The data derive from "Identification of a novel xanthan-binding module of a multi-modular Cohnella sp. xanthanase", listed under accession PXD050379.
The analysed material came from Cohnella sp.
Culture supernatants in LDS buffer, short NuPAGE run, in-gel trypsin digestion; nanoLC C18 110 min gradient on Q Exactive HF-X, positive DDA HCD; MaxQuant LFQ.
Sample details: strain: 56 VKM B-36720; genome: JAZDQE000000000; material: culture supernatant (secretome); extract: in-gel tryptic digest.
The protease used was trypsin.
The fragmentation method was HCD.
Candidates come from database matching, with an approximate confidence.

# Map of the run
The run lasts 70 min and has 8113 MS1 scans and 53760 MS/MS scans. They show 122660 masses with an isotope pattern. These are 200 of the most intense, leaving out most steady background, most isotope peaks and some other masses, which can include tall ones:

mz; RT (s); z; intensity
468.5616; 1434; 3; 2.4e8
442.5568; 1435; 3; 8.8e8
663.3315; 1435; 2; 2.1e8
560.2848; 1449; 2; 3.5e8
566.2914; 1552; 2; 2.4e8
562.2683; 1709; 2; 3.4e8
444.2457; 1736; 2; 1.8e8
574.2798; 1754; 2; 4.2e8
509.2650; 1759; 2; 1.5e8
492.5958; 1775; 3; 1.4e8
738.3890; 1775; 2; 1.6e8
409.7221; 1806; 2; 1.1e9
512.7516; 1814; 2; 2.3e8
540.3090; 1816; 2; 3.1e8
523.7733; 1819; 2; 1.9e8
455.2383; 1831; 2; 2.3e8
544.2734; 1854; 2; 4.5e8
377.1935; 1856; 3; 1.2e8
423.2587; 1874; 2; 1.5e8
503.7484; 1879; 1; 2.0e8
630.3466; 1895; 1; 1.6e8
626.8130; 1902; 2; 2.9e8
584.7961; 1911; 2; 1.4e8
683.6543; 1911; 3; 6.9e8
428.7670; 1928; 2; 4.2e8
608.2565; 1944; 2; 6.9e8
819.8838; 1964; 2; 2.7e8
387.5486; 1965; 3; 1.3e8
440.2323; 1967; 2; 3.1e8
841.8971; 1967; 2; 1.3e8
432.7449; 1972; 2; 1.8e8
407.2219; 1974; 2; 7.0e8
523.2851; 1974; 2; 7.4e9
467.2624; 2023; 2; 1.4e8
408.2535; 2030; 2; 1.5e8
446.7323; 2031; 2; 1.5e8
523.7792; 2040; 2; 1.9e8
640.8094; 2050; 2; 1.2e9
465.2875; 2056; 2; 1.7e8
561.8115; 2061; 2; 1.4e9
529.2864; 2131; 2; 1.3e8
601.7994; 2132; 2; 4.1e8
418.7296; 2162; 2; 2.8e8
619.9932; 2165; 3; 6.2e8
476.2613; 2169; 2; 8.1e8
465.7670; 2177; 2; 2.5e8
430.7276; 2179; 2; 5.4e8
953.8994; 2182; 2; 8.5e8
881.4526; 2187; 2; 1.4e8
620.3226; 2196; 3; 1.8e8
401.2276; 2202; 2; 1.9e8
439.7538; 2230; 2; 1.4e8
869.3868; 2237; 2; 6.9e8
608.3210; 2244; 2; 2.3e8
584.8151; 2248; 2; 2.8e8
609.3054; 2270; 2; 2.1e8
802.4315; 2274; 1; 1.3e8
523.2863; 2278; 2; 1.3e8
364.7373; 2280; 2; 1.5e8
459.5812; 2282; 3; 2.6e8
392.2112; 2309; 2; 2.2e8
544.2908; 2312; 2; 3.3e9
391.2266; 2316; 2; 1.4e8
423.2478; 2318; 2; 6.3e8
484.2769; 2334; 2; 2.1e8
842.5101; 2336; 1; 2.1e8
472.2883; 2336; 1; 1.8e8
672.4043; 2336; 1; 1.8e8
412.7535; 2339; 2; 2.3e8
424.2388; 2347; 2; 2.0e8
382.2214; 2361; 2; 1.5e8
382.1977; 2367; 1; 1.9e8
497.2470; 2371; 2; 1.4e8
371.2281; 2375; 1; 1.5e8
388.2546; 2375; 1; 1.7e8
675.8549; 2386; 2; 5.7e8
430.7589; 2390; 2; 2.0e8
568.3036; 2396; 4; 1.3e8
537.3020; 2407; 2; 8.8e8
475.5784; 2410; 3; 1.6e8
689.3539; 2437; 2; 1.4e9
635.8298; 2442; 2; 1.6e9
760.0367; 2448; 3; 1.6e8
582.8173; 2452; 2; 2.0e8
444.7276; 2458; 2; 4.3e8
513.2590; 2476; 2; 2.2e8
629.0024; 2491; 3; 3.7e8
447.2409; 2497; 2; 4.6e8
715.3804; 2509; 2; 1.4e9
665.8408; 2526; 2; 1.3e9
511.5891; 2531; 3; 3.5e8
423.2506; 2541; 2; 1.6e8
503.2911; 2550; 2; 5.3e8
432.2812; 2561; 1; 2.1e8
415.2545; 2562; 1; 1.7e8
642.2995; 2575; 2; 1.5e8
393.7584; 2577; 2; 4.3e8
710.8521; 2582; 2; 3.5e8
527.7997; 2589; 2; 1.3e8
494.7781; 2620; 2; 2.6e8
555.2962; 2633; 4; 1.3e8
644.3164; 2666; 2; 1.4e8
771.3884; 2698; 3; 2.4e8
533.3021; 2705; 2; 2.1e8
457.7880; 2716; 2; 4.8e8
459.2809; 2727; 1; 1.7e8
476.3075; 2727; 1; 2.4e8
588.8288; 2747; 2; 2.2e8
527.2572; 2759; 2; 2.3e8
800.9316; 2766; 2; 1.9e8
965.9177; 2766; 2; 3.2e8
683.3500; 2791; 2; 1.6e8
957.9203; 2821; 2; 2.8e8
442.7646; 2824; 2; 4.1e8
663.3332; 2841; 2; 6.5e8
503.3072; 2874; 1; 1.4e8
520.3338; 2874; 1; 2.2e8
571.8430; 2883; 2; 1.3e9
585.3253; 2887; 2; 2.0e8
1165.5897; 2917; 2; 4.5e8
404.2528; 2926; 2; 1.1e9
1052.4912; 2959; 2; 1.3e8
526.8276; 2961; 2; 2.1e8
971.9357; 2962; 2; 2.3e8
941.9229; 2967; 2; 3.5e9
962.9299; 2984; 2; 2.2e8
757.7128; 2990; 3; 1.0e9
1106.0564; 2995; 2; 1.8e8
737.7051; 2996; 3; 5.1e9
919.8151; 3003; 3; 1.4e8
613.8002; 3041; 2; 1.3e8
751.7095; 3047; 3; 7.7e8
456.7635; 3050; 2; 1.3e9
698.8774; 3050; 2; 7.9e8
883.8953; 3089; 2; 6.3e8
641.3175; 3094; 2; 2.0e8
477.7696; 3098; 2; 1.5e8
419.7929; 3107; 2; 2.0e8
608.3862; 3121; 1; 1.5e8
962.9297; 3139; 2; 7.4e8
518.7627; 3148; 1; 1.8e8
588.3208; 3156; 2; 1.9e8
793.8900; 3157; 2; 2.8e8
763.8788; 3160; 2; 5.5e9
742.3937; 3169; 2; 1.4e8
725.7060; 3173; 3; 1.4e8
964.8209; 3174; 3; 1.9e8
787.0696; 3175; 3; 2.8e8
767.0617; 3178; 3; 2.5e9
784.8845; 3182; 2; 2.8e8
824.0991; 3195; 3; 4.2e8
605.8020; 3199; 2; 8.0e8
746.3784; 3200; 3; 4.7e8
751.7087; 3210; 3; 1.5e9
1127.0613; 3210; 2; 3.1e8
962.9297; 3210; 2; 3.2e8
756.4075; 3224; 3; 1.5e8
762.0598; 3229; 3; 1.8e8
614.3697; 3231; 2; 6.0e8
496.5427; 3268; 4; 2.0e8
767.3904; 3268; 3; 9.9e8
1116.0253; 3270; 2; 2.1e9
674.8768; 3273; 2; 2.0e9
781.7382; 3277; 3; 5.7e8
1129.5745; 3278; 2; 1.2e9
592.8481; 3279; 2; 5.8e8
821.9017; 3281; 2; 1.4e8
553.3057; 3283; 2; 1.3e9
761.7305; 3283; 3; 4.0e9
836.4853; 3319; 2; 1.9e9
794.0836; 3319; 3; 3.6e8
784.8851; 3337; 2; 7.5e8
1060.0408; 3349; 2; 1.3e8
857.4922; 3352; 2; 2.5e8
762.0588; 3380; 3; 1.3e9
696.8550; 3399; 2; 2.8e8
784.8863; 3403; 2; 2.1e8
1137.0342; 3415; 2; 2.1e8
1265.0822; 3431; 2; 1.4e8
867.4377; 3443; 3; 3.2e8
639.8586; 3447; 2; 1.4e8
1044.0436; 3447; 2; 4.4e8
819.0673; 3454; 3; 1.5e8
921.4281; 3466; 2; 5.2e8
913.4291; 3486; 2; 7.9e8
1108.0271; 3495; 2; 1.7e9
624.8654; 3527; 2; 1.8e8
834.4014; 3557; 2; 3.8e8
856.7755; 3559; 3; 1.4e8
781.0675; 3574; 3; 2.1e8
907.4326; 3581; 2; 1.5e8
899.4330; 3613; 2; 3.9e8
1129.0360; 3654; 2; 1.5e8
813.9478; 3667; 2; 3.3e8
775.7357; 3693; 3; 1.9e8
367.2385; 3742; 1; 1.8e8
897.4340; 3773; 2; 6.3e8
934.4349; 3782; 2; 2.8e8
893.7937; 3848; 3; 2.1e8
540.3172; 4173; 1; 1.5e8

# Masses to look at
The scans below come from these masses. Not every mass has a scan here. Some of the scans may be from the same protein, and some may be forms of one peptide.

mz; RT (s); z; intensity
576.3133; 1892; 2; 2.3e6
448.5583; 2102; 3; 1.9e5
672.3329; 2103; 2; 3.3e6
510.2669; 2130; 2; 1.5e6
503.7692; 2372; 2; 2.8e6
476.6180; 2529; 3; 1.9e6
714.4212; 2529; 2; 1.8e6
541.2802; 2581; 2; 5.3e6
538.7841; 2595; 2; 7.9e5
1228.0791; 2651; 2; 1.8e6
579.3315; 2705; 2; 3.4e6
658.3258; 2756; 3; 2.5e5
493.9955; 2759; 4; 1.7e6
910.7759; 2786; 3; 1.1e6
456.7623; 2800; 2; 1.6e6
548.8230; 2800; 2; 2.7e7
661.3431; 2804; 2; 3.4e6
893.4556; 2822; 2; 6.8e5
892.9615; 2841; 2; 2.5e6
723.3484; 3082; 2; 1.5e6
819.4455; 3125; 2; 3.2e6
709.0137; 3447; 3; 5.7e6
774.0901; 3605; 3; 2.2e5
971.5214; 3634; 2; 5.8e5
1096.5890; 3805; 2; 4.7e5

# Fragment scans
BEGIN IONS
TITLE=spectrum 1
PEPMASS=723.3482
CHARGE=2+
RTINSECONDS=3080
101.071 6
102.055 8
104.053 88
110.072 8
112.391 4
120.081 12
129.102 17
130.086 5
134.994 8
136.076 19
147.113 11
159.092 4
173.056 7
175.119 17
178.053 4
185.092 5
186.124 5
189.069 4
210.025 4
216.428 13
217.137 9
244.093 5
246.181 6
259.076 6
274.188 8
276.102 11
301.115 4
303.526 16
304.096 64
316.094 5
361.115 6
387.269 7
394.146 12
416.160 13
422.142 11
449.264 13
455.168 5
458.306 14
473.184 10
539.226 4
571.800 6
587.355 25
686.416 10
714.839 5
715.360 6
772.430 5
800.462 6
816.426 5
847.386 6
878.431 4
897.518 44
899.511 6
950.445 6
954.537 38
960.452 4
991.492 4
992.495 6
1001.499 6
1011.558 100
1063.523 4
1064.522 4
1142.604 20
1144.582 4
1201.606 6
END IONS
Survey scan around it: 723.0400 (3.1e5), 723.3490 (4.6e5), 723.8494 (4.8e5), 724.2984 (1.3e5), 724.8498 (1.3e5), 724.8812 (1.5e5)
Possible sequences:
1. DGMMGGPNVEAIVR [99%]
Peak assignments:
102.055 → imm(E)
104.053 → imm(M)
173.056 → b2+
175.119 → y1+
189.069 → GM internal
274.188 → y2+
276.102 → a3+
304.096 → b3+
387.269 → y3+
449.264 → y8++
458.306 → y4+
571.800 → y11++
587.355 → y5+
686.416 → y6+
714.839 → precursor-NH3++
800.462 → y7+
897.518 → y8+
954.537 → y9+
1011.558 → y10+
1142.604 → y11+

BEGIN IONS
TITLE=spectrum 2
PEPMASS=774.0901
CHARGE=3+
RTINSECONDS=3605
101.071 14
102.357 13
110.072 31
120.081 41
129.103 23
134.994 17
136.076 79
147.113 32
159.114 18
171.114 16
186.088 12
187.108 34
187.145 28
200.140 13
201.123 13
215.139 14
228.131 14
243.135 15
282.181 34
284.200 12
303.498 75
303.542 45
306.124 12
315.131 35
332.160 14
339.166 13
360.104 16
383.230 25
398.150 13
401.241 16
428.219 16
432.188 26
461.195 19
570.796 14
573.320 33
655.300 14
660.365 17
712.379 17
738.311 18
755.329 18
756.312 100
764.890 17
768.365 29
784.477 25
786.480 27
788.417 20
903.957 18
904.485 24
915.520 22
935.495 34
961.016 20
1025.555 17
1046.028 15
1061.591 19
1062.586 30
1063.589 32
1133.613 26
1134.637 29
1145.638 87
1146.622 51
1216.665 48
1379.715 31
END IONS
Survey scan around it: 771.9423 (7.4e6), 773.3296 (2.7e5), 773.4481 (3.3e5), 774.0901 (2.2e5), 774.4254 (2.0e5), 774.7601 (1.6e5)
Possible sequences:
1. VSLTIDQALYAPLFQVNN[Deamidated]GKK [85%]
2. VSLTIDQALYAPLFQVN[Deamidated]NGKK [15%]
Same sequence; the site is what is uncertain.
Peak assignments, assuming the first:
101.071 → imm(Q)
120.081 → imm(F)
129.103 → y1-H2O+
136.076 → imm(Y)
147.113 → y1+
159.114 → a2+
187.108 → b2+
282.181 → b3-H2O+
315.131 → DQA internal
332.160 → YAP internal
383.230 → b4-H2O+
401.241 → b4+
573.320 → y10++
660.365 → y6+
788.417 → y7+
903.957 → y16++
935.495 → y8+
1145.638 → y10+
1216.665 → y11+
1379.715 → y12+

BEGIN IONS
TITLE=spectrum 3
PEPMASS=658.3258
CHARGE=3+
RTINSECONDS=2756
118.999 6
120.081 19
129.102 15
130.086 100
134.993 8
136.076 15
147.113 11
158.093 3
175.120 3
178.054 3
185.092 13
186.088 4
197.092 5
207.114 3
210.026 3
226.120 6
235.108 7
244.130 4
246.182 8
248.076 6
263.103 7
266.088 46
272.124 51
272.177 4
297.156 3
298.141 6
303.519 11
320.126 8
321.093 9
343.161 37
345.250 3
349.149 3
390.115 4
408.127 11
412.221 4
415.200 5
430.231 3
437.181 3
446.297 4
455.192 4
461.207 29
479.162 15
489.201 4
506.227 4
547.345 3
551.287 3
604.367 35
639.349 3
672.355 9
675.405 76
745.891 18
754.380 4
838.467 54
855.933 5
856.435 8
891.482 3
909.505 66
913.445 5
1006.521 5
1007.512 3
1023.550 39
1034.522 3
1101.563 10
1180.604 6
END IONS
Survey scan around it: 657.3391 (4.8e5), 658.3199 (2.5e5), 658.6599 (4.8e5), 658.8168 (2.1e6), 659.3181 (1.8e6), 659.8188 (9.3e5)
Possible sequences:
1. FDGYFGGKPHLDSITYR [90%]
Peak assignments:
120.081 → imm(F)
136.076 → imm(Y)
158.093 → y1-NH3+
175.120 → y1+
235.108 → a2+
263.103 → b2+
320.126 → b3+
551.287 → y9++
639.349 → y5+
672.355 → y12++
745.891 → y13++
754.380 → y6+
855.933 → y15++
856.435 → y15++ M+1
913.445 → y16++
1101.563 → y9+

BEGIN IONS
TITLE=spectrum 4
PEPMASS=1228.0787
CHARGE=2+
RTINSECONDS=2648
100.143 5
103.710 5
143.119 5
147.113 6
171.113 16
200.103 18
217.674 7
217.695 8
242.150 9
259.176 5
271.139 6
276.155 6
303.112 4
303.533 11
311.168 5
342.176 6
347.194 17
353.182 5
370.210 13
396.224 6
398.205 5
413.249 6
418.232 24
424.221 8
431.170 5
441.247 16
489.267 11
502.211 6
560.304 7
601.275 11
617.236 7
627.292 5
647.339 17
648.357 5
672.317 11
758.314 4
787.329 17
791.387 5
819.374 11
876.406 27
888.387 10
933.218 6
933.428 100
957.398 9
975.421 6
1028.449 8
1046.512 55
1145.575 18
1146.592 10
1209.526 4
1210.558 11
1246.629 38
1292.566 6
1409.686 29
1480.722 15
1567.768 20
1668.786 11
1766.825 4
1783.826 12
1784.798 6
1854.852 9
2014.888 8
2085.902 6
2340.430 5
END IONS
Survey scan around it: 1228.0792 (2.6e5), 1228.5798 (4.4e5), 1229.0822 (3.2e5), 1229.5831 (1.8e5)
Possible sequences:
1. AVAQAC[Carbamidomethyl]ADTSAYTVIGGGDSAAAAEK [99%]
Peak assignments:
143.119 → a2+
147.113 → y1+
171.113 → b2+
200.103 → AQ internal
242.150 → b3+
271.139 → AQA internal
276.155 → y2+
303.112 → AC[Carbamidomethyl]A internal
347.194 → y3+
353.182 → b4-NH3+
370.210 → b4+
413.249 → a5+
418.232 → y4+
424.221 → b5-NH3+
431.170 → AQAC[Carbamidomethyl] internal
441.247 → b5+
489.267 → y5+
560.304 → y6+
601.275 → b6+
647.339 → y7+
672.317 → b7+
787.329 → b8+
819.374 → y9+
876.406 → y10+
888.387 → b9+
933.428 → y11+
957.398 → b10-H2O+
975.421 → b10+
1028.449 → b11-H2O+
1046.512 → y12+
1145.575 → y13+
1209.526 → b12+
1246.629 → y14+
1292.566 → b13-H2O+
1409.686 → y15+
1480.722 → y16+
1567.768 → y17+
1668.786 → y18+
1766.825 → y19-NH3+
1783.826 → y19+
1854.852 → y20+
2014.888 → y21+
2085.902 → y22+

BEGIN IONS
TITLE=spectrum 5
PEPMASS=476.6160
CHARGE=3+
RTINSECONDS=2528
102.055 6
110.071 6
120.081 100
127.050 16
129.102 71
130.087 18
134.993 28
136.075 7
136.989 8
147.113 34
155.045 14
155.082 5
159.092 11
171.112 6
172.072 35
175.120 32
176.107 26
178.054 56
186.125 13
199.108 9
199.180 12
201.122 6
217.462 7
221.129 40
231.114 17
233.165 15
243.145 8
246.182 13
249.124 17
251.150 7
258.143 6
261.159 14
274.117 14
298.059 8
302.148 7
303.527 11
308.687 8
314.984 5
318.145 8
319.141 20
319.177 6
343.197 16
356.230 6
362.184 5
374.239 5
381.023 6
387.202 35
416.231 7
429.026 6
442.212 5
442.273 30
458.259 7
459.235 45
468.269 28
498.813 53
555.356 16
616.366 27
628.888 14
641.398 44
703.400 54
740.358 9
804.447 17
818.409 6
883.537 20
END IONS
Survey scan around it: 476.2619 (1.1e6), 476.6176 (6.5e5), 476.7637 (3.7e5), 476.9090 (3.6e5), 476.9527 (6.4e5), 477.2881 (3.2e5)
Possible sequences:
1. GNFIIGGKPVQAVK [98%]
Peak assignments:
120.081 → imm(F)
129.102 → y1-H2O+
130.087 → y1-NH3+
147.113 → y1+
155.045 → b2-NH3+
172.072 → b2+
243.145 → GGK internal
246.182 → y2+
319.141 → b3+
356.230 → IGGK internal
442.273 → y9++
498.813 → y10++
555.356 → y11++
628.888 → y12++
641.398 → y6+
883.537 → y9+

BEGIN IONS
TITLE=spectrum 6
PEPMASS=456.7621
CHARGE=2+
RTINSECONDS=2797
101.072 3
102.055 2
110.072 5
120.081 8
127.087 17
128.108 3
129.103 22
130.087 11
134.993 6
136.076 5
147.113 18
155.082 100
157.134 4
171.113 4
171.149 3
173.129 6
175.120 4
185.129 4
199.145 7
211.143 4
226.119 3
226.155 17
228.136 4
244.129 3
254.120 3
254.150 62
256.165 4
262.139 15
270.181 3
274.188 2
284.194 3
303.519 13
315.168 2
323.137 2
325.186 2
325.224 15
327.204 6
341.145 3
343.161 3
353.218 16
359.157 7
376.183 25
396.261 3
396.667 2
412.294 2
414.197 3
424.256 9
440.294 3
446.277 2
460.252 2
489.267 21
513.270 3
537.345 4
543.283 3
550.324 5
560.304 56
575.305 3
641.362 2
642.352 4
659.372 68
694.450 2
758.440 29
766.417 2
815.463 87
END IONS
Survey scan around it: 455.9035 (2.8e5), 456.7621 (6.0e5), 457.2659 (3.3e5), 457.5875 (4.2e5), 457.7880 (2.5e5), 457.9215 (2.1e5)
Possible sequences:
1. PGVVALNDK [99%]
Peak assignments:
127.087 → a2+
129.103 → y1-H2O+
130.087 → y1-NH3+
147.113 → y1+
155.082 → b2+
157.134 → AL-CO internal
171.113 → VA internal
171.149 → VV-CO internal
185.129 → AL internal
199.145 → VV internal
226.155 → a3+
228.136 → LN internal
244.129 → y2-H2O+
254.150 → b3+
256.165 → GVV internal
262.139 → y2+
270.181 → VVA internal
325.224 → a4+
327.204 → GVVA internal
343.161 → LND internal
353.218 → b4+
359.157 → y3-NH3+
376.183 → y3+
396.261 → a5+
414.197 → ALND internal
424.256 → b5+
489.267 → y4+
537.345 → b6+
543.283 → y5-NH3+
560.304 → y5+
641.362 → y6-H2O+
642.352 → y6-NH3+
659.372 → y6+
758.440 → y7+
766.417 → b8+
815.463 → y8+

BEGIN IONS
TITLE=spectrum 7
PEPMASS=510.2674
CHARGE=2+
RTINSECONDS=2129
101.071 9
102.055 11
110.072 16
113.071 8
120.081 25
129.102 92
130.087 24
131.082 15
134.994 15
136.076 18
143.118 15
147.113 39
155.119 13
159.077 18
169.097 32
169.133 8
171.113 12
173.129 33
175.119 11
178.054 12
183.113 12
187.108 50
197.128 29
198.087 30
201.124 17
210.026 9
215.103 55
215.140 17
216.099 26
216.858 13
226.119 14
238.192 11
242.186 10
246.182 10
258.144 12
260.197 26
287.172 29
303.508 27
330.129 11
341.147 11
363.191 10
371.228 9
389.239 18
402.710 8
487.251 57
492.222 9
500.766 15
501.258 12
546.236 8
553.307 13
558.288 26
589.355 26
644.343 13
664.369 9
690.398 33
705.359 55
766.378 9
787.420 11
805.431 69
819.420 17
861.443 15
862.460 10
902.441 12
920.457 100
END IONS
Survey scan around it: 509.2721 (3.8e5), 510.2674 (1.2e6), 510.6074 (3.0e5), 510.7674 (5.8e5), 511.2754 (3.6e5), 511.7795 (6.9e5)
Possible sequences:
1. VDDTTVQ[Deamidated]LK [99%]
Peak assignments:
129.102 → y1-H2O+
130.087 → y1-NH3+
147.113 → y1+
187.108 → a2+
215.103 → b2+
242.186 → y2-H2O+
260.197 → y2+
330.129 → b3+
371.228 → y3-H2O+
389.239 → y3+
501.258 → precursor-H2O++
589.355 → y5+
690.398 → y6+
787.420 → y7-H2O+
805.431 → y7+
902.441 → y8-H2O+
920.457 → y8+

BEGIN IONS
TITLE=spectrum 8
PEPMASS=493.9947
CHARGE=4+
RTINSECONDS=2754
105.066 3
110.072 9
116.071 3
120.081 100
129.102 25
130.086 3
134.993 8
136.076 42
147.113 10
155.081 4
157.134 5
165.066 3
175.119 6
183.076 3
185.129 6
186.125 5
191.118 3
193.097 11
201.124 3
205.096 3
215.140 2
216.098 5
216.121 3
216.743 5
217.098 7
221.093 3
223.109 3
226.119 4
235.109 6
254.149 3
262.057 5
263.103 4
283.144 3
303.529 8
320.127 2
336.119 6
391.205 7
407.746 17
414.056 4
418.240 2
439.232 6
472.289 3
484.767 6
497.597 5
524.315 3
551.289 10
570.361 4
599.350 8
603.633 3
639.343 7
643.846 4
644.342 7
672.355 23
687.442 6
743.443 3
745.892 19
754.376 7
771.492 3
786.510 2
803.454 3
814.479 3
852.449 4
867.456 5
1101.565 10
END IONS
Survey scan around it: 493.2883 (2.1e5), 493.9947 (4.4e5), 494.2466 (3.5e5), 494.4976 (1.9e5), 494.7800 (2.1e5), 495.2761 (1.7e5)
Same neutral mass as scan 3, in a different charge state and at about the same time. The peaks in common include that scan's b3+, y1+, y5+, y6+, y9+, y9++, y12++ and y13++.
Possible sequences:
1. FDGYFGGKPHLDSITYR [99%]
Peak assignments:
110.072 → imm(H)
120.081 → imm(F)
136.076 → imm(Y)
175.119 → y1+
186.125 → GK internal
193.097 → GY-CO internal
201.124 → SI internal
205.096 → FG internal
215.140 → IT internal
221.093 → GY internal
235.109 → a2+
263.103 → b2+
320.127 → b3+
336.119 → DGY internal
439.232 → y3+
497.597 → y13+++
551.289 → y9++
639.343 → y5+
643.846 → y11++
672.355 → y12++
745.892 → y13++
754.376 → y6+
867.456 → y7+
1101.565 → y9+

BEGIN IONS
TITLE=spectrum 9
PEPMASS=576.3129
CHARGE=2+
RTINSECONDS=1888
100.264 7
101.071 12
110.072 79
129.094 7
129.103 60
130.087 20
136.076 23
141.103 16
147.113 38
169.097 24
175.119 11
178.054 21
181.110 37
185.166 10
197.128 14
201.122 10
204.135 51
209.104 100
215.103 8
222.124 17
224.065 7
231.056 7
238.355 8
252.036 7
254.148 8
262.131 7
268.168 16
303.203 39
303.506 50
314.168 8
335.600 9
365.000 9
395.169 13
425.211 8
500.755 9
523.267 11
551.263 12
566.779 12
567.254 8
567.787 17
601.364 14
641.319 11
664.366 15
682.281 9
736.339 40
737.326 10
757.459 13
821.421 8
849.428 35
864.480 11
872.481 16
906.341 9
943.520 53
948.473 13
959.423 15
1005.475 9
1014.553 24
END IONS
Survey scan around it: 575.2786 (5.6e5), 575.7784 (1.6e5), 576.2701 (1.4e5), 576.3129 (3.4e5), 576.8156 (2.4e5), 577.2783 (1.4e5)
Possible sequences:
1. HAADGVGGAIVGK [99%]
Peak assignments:
110.072 → imm(H)
129.103 → y1-H2O+
130.087 → y1-NH3+
147.113 → y1+
181.110 → a2+
204.135 → y2+
209.104 → b2+
262.131 → b3-H2O+
303.203 → y3+
395.169 → b4+
425.211 → b10++
523.267 → a6+
551.263 → b6+
601.364 → y7+
736.339 → b9+
757.459 → y9+
849.428 → b10+
872.481 → y10+
943.520 → y11+
948.473 → b11+
1014.553 → y12+

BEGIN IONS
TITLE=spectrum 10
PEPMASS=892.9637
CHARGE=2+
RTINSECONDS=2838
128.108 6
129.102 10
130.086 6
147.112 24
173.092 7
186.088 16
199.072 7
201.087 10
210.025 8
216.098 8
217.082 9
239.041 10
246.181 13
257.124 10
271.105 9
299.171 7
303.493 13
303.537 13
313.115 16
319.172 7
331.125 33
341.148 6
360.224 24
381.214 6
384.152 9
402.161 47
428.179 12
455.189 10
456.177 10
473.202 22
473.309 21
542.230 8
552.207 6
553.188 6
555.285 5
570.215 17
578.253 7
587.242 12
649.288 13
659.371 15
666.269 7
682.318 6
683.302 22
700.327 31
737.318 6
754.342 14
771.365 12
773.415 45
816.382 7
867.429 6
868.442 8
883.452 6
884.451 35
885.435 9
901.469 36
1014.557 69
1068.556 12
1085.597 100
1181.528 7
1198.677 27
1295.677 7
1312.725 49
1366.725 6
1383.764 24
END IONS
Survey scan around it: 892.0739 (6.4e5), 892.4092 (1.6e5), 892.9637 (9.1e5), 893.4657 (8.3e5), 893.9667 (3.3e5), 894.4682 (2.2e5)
Possible sequences:
1. DTNAANLALQNGELNVK [99%]
Peak assignments:
129.102 → y1-H2O+
130.086 → y1-NH3+
147.112 → y1+
186.088 → NA internal
199.072 → b2-H2O+
216.098 → TN internal
217.082 → b2+
246.181 → y2+
257.124 → NAA internal
299.171 → ANL internal
313.115 → b3-H2O+
331.125 → b3+
360.224 → y3+
384.152 → b4-H2O+
402.161 → b4+
455.189 → b5-H2O+
456.177 → b5-NH3+
473.202 → b5+
473.309 → y4+
570.215 → b6-NH3+
587.242 → b6+
659.371 → y6+
682.318 → b7-H2O+
683.302 → b7-NH3+
700.327 → b7+
754.342 → b8-NH3+
771.365 → b8+
773.415 → y7+
867.429 → b9-NH3+
884.451 → b9+
901.469 → y8+
1014.557 → y9+
1085.597 → y10+
1198.677 → y11+
1312.725 → y12+
1366.725 → y13-NH3+
1383.764 → y13+

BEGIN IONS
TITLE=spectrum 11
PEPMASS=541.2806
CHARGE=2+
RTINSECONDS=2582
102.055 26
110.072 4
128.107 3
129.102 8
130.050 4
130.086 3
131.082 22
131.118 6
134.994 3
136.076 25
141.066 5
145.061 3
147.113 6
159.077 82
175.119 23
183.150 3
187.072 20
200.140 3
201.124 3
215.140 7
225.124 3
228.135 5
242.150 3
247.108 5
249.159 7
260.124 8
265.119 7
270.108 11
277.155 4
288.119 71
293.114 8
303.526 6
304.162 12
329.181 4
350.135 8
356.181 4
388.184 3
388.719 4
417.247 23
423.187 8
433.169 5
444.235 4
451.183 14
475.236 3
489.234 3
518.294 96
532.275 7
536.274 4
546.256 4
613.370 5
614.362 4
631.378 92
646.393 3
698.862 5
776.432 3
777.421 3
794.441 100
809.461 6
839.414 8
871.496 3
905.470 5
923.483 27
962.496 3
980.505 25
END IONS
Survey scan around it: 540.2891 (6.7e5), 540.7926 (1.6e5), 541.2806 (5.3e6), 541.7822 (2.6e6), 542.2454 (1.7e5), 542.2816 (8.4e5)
Possible sequences:
1. TGEYLTLER [99%]
Peak assignments:
102.055 → imm(E)
131.082 → a2+
136.076 → imm(Y)
141.066 → b2-H2O+
159.077 → b2+
175.119 → y1+
187.072 → GE internal
215.140 → LT internal
249.159 → YL-CO internal
260.124 → a3+
265.119 → EY-CO internal
270.108 → b3-H2O+
277.155 → YL internal
288.119 → b3+
293.114 → EY internal
304.162 → y2+
350.135 → GEY internal
388.719 → y6-H2O++
417.247 → y3+
423.187 → a4+
433.169 → b4-H2O+
451.183 → b4+
518.294 → y4+
532.275 → precursor-H2O++
546.256 → b5-H2O+
613.370 → y5-H2O+
631.378 → y5+
776.432 → y6-H2O+
777.421 → y6-NH3+
794.441 → y6+
905.470 → y7-H2O+
923.483 → y7+
962.496 → y8-H2O+
980.505 → y8+

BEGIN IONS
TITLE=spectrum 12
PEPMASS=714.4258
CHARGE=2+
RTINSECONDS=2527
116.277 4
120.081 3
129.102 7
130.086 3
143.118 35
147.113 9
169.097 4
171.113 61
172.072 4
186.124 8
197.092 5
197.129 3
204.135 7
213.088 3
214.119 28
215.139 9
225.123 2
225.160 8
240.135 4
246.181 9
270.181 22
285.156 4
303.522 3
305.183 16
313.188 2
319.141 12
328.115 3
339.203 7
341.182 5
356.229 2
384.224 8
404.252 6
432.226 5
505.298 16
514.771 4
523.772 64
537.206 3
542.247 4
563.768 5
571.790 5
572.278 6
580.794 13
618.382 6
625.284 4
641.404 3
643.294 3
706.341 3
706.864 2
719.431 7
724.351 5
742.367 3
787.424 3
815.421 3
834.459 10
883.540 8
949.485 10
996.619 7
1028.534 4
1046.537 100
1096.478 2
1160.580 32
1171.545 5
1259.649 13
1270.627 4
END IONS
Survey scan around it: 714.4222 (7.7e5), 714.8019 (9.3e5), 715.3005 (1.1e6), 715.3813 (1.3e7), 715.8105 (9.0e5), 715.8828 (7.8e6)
The same neutral mass as scan 5, in a different charge state and at about the same time. Recurring here: scan 5's b2+, b3+, y1+, y2+, y6+ and y9+.
Possible sequences:
1. GNFIIGGKPVQAVK [90%]
Peak assignments:
120.081 → imm(F)
129.102 → y1-H2O+
130.086 → y1-NH3+
147.113 → y1+
172.072 → b2+
246.181 → y2+
319.141 → b3+
432.226 → b4+
641.404 → y6+
883.540 → y9+
996.619 → y10+

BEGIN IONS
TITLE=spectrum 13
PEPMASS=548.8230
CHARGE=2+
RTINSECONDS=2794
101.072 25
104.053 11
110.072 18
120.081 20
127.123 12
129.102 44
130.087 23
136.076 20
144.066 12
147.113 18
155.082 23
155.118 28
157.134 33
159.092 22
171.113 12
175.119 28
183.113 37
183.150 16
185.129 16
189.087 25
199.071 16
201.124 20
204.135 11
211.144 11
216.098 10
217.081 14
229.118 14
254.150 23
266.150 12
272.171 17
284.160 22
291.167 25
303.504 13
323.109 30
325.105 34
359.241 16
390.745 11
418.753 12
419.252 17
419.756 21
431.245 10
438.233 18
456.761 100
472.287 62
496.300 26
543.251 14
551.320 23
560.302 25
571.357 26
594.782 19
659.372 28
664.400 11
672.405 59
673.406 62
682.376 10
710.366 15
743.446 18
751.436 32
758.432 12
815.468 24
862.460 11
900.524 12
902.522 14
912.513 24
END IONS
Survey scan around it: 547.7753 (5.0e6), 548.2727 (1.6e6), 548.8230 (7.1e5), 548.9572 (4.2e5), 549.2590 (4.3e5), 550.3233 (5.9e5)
Compared with scan 6, this peptide measures about 184.12 Da heavier. The two peak together, so the shorter may have broken off the longer in the ion source. Shared peaks include scan 6's y1+, y5+, y6+, y7+ and y8+.
Possible sequences:
1. ALPGVVALNDK [99%]
Peak assignments:
129.102 → y1-H2O+
130.087 → y1-NH3+
147.113 → y1+
157.134 → a2+
185.129 → b2+
254.150 → PGV internal
456.761 → y9++
560.302 → y5+
659.372 → y6+
758.432 → y7+
815.468 → y8+
912.513 → y9+

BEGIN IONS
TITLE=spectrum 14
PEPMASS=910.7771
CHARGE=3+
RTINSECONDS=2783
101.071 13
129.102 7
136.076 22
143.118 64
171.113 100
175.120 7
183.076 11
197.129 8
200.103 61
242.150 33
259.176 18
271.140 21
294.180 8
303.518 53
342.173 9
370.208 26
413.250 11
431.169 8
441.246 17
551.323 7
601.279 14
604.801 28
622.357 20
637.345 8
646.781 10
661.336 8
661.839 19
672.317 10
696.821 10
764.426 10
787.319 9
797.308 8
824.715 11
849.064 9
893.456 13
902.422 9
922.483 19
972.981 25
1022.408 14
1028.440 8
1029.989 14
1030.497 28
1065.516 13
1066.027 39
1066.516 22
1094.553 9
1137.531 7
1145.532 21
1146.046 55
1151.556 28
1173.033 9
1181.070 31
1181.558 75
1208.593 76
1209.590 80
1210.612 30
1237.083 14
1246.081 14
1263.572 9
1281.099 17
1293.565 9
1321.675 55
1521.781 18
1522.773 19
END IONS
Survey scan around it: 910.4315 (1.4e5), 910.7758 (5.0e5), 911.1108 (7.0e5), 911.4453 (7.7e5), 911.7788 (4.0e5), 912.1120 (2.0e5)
Against scan 4, this peptide measures about 275.17 Da heavier. Recurring here: scan 4's b2+, b3+, b4+, b5+, b6+ and b7+. Shifted by that mass: scan 4's y2+ to 551.323 (y4+ here), y3+ to 622.357 (y5+ here), y5+ to 764.426 (y7+ here), y9+ to 1094.553 (y11+ here), y10+ to 1151.556 (y12+ here).
Possible sequences:
1. AVAQAC[Carbamidomethyl]ADTSAYTVIGGGDSAAAAEKFK [99%]
Peak assignments:
101.071 → imm(Q)
129.102 → y1-H2O+
136.076 → imm(Y)
143.118 → a2+
171.113 → b2+
200.103 → AQ internal
242.150 → b3+
271.140 → AQA internal
294.180 → y2+
370.208 → b4+
413.250 → a5+
431.169 → AQAC[Carbamidomethyl] internal
441.246 → b5+
551.323 → y4+
601.279 → b6+
604.801 → y13++
622.357 → y5+
661.336 → y14++
672.317 → b7+
764.426 → y7+
922.483 → y9+
1028.440 → b11-H2O+
1029.989 → y21++
1030.497 → y21++ M+1
1065.516 → y22++
1094.553 → y11+
1145.532 → y23++
1151.556 → y12+
1181.070 → y24++
1208.593 → y13+
1209.590 → y13+ M+1
1293.565 → b13-NH3+
1321.675 → y14+
1521.781 → y16+
1522.773 → y16+ M+1

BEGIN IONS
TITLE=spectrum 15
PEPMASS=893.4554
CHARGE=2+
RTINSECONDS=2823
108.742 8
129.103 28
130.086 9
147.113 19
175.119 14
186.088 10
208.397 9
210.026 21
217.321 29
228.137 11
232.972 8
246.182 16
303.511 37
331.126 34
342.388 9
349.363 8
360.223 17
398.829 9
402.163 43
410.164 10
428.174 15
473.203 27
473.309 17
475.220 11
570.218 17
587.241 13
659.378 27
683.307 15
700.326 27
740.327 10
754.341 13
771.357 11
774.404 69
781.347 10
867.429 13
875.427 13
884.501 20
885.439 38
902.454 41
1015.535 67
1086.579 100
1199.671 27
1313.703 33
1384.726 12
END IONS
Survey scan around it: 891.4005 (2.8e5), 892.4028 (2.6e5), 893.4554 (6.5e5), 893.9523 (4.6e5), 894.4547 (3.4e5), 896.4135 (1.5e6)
Against scan 10, this peptide measures about 0.98 Da heavier. Recurring here: scan 10's b6+, b7+, b8+, y1+, y2+, y3+, y4+ and y6+. Shifted by that mass: scan 10's y7+ to 774.404, y8+ to 902.454, y9+ to 1015.535, y10+ to 1086.579, y11+ to 1199.671.
Possible sequences:
1. DTNAANLALQN[Deamidated]GELNVK [99%]
Peak assignments:
129.103 → y1-H2O+
130.086 → y1-NH3+
147.113 → y1+
186.088 → NA internal
228.137 → NL internal
246.182 → y2+
331.126 → b3+
360.223 → y3+
402.163 → b4+
473.203 → b5+
473.309 → y4+
570.218 → b6-NH3+
587.241 → b6+
659.378 → y6+
683.307 → b7-NH3+
700.326 → b7+
754.341 → b8-NH3+
771.357 → b8+
774.404 → y7+
867.429 → b9-NH3+
885.439 → y8-NH3+
902.454 → y8+
1015.535 → y9+
1086.579 → y10+
1199.671 → y11+
1313.703 → y12+
1384.726 → y13+

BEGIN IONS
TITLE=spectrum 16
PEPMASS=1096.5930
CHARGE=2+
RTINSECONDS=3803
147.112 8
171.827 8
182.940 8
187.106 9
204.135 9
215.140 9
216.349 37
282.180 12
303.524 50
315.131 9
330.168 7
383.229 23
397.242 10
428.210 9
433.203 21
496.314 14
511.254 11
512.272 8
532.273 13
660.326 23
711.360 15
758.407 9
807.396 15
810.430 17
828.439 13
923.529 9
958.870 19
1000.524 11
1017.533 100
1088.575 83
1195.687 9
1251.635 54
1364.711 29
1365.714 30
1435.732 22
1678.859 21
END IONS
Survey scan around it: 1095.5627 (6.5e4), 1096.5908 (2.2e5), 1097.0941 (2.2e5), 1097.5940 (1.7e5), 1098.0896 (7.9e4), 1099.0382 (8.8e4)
Compared with scan 2, the neutral mass is about 128.08 Da lighter. Shared peaks include scan 2's b2+ and y1+. Shifted by that mass: that scan's y7+ to 660.326 (y6+ here), y11+ to 1088.575 (y10+ here), y12+ to 1251.635 (y11+ here).
Possible sequences:
1. VSLTIDQALYAPLFQVNN[Deamidated]GK [90%]
2. VSLTIDQALYAPLFQVN[Deamidated]NGK [5%]
Same sequence; the site is what is uncertain.
Peak assignments, assuming the first:
147.112 → y1+
187.106 → b2+
204.135 → y2+
215.140 → LT internal
282.180 → b3-H2O+
315.131 → DQA internal
383.229 → b4-H2O+
428.210 → IDQA internal
433.203 → y4+
496.314 → b5-H2O+
532.273 → y5+
660.326 → y6+
807.396 → y7+
810.430 → b8-H2O+
828.439 → b8+
923.529 → b9-H2O+
1000.524 → y9-NH3+
1017.533 → y9+
1088.575 → y10+
1251.635 → y11+
1364.711 → y12+
1365.714 → y12+ M+1
1435.732 → y13+
1678.859 → y15+

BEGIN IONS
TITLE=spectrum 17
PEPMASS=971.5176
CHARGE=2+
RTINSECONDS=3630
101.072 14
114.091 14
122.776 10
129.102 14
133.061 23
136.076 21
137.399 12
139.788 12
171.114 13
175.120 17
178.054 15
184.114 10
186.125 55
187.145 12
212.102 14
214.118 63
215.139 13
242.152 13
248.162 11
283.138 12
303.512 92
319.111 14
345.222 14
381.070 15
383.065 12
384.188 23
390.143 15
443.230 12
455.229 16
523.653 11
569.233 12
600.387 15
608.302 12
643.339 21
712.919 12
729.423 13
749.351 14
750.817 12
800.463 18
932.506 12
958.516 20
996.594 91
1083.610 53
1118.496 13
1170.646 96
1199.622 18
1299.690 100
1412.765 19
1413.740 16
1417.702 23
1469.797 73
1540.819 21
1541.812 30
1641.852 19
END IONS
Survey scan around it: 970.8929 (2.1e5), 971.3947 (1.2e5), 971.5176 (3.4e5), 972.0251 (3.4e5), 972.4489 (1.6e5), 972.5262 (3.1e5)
Possible sequences:
1. NVSTAGLESSPVAEALAGLR [99%]
Peak assignments:
171.114 → GL internal
175.120 → y1+
186.125 → a2+
214.118 → b2+
283.138 → b3-H2O+
345.222 → y3+
384.188 → b4-H2O+
455.229 → b5-H2O+
600.387 → y6+
643.339 → b7+
729.423 → y7+
800.463 → y8+
996.594 → y10+
1083.610 → y11+
1170.646 → y12+
1299.690 → y13+
1412.765 → y14+
1469.797 → y15+
1540.819 → y16+
1541.812 → y16+ M+1
1641.852 → y17+

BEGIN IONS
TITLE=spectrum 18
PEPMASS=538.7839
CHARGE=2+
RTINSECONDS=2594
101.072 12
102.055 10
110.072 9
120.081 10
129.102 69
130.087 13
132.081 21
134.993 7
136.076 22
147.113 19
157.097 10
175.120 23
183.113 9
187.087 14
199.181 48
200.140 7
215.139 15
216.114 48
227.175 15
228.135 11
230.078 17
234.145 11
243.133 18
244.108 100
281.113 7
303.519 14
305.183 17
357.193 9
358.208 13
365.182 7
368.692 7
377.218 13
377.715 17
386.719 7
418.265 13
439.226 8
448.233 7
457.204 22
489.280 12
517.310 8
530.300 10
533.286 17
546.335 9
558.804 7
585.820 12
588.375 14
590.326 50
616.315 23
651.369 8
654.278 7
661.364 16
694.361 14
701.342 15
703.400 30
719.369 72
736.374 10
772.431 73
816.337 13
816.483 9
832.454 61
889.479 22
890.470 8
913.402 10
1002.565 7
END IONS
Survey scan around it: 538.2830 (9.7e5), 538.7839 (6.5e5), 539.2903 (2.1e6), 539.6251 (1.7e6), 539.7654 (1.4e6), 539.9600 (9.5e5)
Possible sequences:
1. GWLETSQVR as its M+1 isotope [99%]
Peak assignments:
101.072 → imm(Q)
102.055 → imm(E)
175.120 → y1+
216.114 → a2+
244.108 → b2+
357.193 → b3+
489.280 → y4+
590.326 → y5+
719.369 → y6+
832.454 → y7+

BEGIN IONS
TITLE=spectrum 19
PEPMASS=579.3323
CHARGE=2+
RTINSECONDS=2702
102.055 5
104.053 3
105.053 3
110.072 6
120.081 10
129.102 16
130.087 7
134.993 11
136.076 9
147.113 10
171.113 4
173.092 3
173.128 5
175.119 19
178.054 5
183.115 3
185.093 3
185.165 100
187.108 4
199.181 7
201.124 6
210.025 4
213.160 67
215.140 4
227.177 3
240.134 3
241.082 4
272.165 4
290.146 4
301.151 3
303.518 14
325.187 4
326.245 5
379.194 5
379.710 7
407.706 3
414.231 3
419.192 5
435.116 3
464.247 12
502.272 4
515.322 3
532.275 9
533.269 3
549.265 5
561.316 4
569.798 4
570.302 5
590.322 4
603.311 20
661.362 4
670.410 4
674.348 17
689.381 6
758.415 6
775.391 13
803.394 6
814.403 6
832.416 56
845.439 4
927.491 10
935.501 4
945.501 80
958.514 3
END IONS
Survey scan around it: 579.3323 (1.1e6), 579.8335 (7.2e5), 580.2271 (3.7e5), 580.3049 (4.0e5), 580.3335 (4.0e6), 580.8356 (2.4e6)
Possible sequences:
1. VILGTAAIEDR [99%]
Peak assignments:
102.055 → imm(E)
171.113 → LG internal
173.092 → TA internal
175.119 → y1+
185.165 → a2+
199.181 → IL-CO internal
213.160 → b2+
227.177 → IL internal
290.146 → y2+
301.151 → GTAA internal
326.245 → b3+
379.194 → y7-H2O++
407.706 → y8-H2O++
419.192 → y3+
464.247 → y9-H2O++
532.275 → y4+
603.311 → y5+
674.348 → y6+
775.391 → y7+
814.403 → y8-H2O+
832.416 → y8+
927.491 → y9-H2O+
945.501 → y9+

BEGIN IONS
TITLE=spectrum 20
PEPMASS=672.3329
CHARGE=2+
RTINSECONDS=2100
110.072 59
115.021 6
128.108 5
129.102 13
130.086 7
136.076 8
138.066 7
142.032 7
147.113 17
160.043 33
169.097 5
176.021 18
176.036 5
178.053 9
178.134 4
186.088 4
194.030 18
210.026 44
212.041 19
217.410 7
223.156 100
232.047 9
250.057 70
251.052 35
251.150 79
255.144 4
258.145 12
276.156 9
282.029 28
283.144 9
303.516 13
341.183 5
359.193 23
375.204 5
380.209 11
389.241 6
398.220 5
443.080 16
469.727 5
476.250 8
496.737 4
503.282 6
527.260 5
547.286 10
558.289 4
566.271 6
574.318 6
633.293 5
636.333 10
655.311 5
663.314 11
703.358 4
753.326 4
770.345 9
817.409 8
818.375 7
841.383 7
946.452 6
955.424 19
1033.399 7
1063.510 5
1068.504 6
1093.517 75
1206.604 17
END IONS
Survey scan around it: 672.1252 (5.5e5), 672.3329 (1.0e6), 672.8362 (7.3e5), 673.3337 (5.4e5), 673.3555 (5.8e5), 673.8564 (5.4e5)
Possible sequences:
1. HIFENEANIEK [99%]
Peak assignments:
110.072 → imm(H)
129.102 → y1-H2O+
130.086 → y1-NH3+
147.113 → y1+
186.088 → AN internal
223.156 → a2+
251.150 → b2+
258.145 → y2-H2O+
276.156 → y2+
380.209 → b3-H2O+
389.241 → y3+
398.220 → b3+
503.282 → y4+
527.260 → b4+
574.318 → y5+
703.358 → y6+
753.326 → b6-NH3+
770.345 → b6+
817.409 → y7+
841.383 → b7+
946.452 → y8+
955.424 → b8+
1068.504 → b9+
1093.517 → y9+
1206.604 → y10+

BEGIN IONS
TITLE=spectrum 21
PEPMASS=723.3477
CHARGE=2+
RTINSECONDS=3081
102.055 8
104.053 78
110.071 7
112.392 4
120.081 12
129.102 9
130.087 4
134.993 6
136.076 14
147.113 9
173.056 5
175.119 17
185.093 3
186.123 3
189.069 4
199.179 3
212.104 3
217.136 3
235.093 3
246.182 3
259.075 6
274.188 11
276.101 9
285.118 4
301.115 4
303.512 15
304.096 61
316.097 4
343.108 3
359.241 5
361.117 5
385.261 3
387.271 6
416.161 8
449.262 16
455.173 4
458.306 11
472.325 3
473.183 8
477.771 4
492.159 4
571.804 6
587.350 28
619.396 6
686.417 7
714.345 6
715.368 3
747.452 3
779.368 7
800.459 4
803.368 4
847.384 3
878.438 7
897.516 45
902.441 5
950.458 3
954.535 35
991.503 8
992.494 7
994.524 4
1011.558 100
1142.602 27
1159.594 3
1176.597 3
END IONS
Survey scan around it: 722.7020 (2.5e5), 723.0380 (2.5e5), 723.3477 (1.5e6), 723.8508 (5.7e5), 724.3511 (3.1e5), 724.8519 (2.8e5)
The same precursor as scan 1 and at about the same time. The peaks in common include that scan's y6+, y7+, y8+, y8++, y9+, y10+, y11+ and y11++.
Possible sequences:
1. DGMMGGPNVEAIVR [99%]
Peak assignments:
102.055 → imm(E)
104.053 → imm(M)
173.056 → b2+
175.119 → y1+
189.069 → GM internal
212.104 → PN internal
274.188 → y2+
276.101 → a3+
304.096 → b3+
387.271 → y3+
449.262 → y8++
458.306 → y4+
477.771 → y9++
492.159 → b5+
571.804 → y11++
587.350 → y5+
686.417 → y6+
714.345 → precursor-H2O++
800.459 → y7+
897.516 → y8+
954.535 → y9+
994.524 → y10-NH3+
1011.558 → y10+
1142.602 → y11+

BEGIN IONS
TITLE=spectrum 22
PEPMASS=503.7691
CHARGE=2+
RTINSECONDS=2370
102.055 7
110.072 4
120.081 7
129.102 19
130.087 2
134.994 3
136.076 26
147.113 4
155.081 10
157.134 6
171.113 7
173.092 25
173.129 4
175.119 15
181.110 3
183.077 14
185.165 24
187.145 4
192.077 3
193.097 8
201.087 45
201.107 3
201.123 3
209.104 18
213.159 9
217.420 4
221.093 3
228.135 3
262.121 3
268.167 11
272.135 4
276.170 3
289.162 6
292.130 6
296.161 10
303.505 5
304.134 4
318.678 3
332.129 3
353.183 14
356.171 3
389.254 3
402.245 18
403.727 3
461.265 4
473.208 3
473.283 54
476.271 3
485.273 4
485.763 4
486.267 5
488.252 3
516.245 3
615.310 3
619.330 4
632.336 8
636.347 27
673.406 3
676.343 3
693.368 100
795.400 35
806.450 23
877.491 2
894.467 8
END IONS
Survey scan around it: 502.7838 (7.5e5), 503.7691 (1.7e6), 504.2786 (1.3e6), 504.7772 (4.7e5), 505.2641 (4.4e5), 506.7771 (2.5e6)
Possible sequences:
1. EAIGYALNR [99%]
Peak assignments:
102.055 → a1+
136.076 → imm(Y)
171.113 → IG internal
173.092 → a2+
175.119 → y1+
183.077 → b2-H2O+
193.097 → GY-CO internal
201.087 → b2+
221.093 → GY internal
228.135 → LN internal
272.135 → y2-NH3+
289.162 → y2+
292.130 → GYA internal
296.161 → b3-H2O+
318.678 → y5++
353.183 → b4-H2O+
402.245 → y3+
403.727 → y7++
473.283 → y4+
516.245 → b5-H2O+
636.347 → y5+
676.343 → y6-NH3+
693.368 → y6+
806.450 → y7+
877.491 → y8+

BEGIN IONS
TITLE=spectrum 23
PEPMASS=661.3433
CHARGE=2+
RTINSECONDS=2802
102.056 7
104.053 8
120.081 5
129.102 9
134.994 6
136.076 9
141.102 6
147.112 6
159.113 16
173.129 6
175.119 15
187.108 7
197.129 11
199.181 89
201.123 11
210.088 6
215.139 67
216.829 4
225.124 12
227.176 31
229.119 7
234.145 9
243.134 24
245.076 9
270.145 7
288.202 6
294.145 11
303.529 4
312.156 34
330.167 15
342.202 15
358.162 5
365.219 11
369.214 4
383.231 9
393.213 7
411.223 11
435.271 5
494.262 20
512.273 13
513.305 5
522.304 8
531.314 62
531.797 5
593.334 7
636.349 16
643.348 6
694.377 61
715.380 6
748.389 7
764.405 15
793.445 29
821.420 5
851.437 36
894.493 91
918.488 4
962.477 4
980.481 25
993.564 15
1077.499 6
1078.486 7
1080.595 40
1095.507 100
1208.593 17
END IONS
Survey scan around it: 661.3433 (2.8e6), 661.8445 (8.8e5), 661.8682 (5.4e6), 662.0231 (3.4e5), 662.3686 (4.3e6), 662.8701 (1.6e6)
Possible sequences:
1. ILDESQNSFLR [99%]
Peak assignments:
102.056 → imm(E)
120.081 → imm(F)
175.119 → y1+
199.181 → a2+
227.176 → b2+
288.202 → y2+
342.202 → b3+
358.162 → LDE internal
435.271 → y3+
522.304 → y4+
636.349 → y5+
764.405 → y6+
851.437 → y7+
962.477 → y8-H2O+
980.481 → y8+
1077.499 → y9-H2O+
1078.486 → y9-NH3+
1095.507 → y9+
1208.593 → y10+
Likely interfering peptide: ELSVTVYPTVSK/2 at m/z 661.87, with y1+ 147.112, y2+ 234.145, b2+ 243.134, b3+ 330.167, y5+ 531.314, y6+ 694.377, y7+ 793.445, y8+ 894.493, y9+ 993.564, y10+ 1080.595

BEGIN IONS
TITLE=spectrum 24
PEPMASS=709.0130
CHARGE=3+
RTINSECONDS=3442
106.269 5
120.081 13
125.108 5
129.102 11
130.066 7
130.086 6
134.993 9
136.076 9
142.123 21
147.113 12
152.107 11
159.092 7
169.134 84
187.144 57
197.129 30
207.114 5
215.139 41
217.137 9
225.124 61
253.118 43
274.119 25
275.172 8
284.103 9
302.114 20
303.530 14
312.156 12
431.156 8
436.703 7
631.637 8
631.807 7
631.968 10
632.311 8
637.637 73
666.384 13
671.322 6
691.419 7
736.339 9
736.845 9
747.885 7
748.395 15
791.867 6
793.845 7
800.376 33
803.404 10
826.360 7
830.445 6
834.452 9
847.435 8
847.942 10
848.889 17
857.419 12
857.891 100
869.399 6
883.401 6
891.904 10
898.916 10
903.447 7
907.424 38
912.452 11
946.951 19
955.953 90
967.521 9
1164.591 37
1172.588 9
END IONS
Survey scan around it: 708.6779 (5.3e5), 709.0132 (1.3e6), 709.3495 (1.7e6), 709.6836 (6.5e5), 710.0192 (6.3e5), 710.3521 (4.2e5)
Possible sequences:
1. DWEAQGGEWVHLVDLDGAK [70%]
2. other [30%]
Peak assignments:
129.102 → y1-H2O+
130.086 → y1-NH3+
147.113 → y1+
159.092 → imm(W)
274.119 → a2+
275.172 → y3+
284.103 → b2-H2O+
302.114 → b2+
431.156 → b3+
803.404 → y15-H2O++
903.447 → y17-H2O++
912.452 → y17++
967.521 → y9+

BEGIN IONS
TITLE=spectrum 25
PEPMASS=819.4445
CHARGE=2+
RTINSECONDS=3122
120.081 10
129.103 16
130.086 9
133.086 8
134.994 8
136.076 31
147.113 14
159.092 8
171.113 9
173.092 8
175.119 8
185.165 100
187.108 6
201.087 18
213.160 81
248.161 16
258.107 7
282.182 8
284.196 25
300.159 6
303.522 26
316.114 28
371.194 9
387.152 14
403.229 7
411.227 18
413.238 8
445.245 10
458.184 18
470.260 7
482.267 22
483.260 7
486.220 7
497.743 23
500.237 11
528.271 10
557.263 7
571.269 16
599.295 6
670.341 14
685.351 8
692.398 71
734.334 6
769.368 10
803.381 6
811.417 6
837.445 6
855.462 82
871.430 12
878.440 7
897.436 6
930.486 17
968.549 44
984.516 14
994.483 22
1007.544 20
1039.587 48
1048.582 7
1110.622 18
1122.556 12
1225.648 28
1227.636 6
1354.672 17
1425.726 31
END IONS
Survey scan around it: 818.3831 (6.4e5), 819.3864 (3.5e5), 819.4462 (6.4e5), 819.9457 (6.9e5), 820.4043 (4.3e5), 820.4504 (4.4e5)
Possible sequences:
1. IVAEDAAIYPIAYTK [99%]
Peak assignments:
129.103 → y1-H2O+
130.086 → y1-NH3+
136.076 → imm(Y)
147.113 → y1+
171.113 → VA internal
173.092 → AE-CO internal
185.165 → a2+
201.087 → AE internal
213.160 → b2+
248.161 → y2+
258.107 → DAA internal
282.182 → PIA internal
284.196 → b3+
316.114 → AED internal
371.194 → DAAI internal
387.152 → AEDA internal
411.227 → y3+
413.238 → b4+
445.245 → AIYP internal
482.267 → y4+
528.271 → b5+
599.295 → b6+
670.341 → b7+
692.398 → y6+
837.445 → y7-H2O+
855.462 → y7+
968.549 → y8+
1039.587 → y9+
1110.622 → y10+
1225.648 → y11+
1354.672 → y12+
1425.726 → y13+

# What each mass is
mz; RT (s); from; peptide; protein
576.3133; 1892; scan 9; HAADGVGGAIVGK; hisA
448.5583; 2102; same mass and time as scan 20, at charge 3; HIFENEANIEK; ABC transporter substrate-binding protein (A0ABT6TAJ9)
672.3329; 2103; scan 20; HIFENEANIEK; ABC transporter substrate-binding protein (A0ABT6TAJ9)
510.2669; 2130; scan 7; VDDTTVQ[Deamidated]LK; ABC transporter substrate-binding protein (A0ABT6TAJ9)
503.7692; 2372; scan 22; EAIGYALNR; ABC transporter substrate-binding protein (A0ABT6TAJ9)
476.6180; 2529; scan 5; GNFIIGGKPVQAVK; ABC transporter substrate-binding protein (A0ABT6TAJ9)
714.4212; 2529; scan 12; GNFIIGGKPVQAVK; ABC transporter substrate-binding protein (A0ABT6TAJ9)
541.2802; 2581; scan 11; TGEYLTLER; ABC transporter substrate-binding protein (A0ABT6TAJ9)
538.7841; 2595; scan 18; GWLETSQVR as its M+1 isotope; hisA
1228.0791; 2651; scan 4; AVAQAC[Carbamidomethyl]ADTSAYTVIGGGDSAAAAEK; pgk
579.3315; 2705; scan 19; VILGTAAIEDR; hisA
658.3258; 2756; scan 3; FDGYFGGKPHLDSITYR; ABC transporter substrate-binding protein (A0ABT6TAJ9)
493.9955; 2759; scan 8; FDGYFGGKPHLDSITYR; ABC transporter substrate-binding protein (A0ABT6TAJ9)
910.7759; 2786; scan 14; AVAQAC[Carbamidomethyl]ADTSAYTVIGGGDSAAAAEKFK; pgk
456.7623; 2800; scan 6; PGVVALNDK; pgk
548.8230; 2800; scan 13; ALPGVVALNDK; pgk
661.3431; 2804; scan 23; ILDESQNSFLR; ABC transporter substrate-binding protein (A0ABT6TAJ9)
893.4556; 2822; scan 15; DTNAANLALQN[Deamidated]GELNVK; ABC transporter substrate-binding protein (A0ABT6TAJ9)
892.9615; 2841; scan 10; DTNAANLALQNGELNVK; ABC transporter substrate-binding protein (A0ABT6TAJ9)
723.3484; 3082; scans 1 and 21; DGMMGGPNVEAIVR; hisA
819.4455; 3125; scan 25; IVAEDAAIYPIAYTK; ABC transporter substrate-binding protein (A0ABT6TAJ9)
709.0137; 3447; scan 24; DWEAQGGEWVHLVDLDGAK (uncertain); hisA, if the peptide is right
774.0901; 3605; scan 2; VSLTIDQALYAPLFQVNN[Deamidated]GKK (site uncertain); ABC transporter substrate-binding protein (A0ABT6TAJ9)
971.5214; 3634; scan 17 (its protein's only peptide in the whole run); NVSTAGLESSPVAEALAGLR; Phage tail protein (A0ABT6TSA5) (rests on one peptide)
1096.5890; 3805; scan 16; VSLTIDQALYAPLFQVNN[Deamidated]GK (site uncertain); ABC transporter substrate-binding protein (A0ABT6TAJ9)

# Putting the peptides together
- Scans 1, 9, 18, 19 and 21: 4 peptides of 1-(5-phosphoribosyl)-5-[(5-phosphoribosylamino)methylideneamino] imidazole-4-carboxamide isomerase (hisA, A0ABT6TPP7, Cohnella hashimotonis). These scans cover residues 103-113, 142-150, 174-187 and 214-226 of its 243 residues. Scan 24 may belong here too.
- Scans 2, 3, 5, 7, 8, 10, 11, 12, 15, 16, 20, 22, 23 and 25: 11 peptides of ABC transporter substrate-binding protein (KB449_02780, A0ABT6TAJ9, Cohnella hashimotonis). These scans cover residues 85-105, 150-183, 204-214, 234-259, 263-279, 326-334 and 503-517 of its 549 residues.
- Scans 4, 6, 13 and 14: 4 peptides of Phosphoglycerate kinase (pgk, A0ABT6TPL5, Cohnella hashimotonis). These scans cover residues 333-360 and 383-393 of its 393 residues.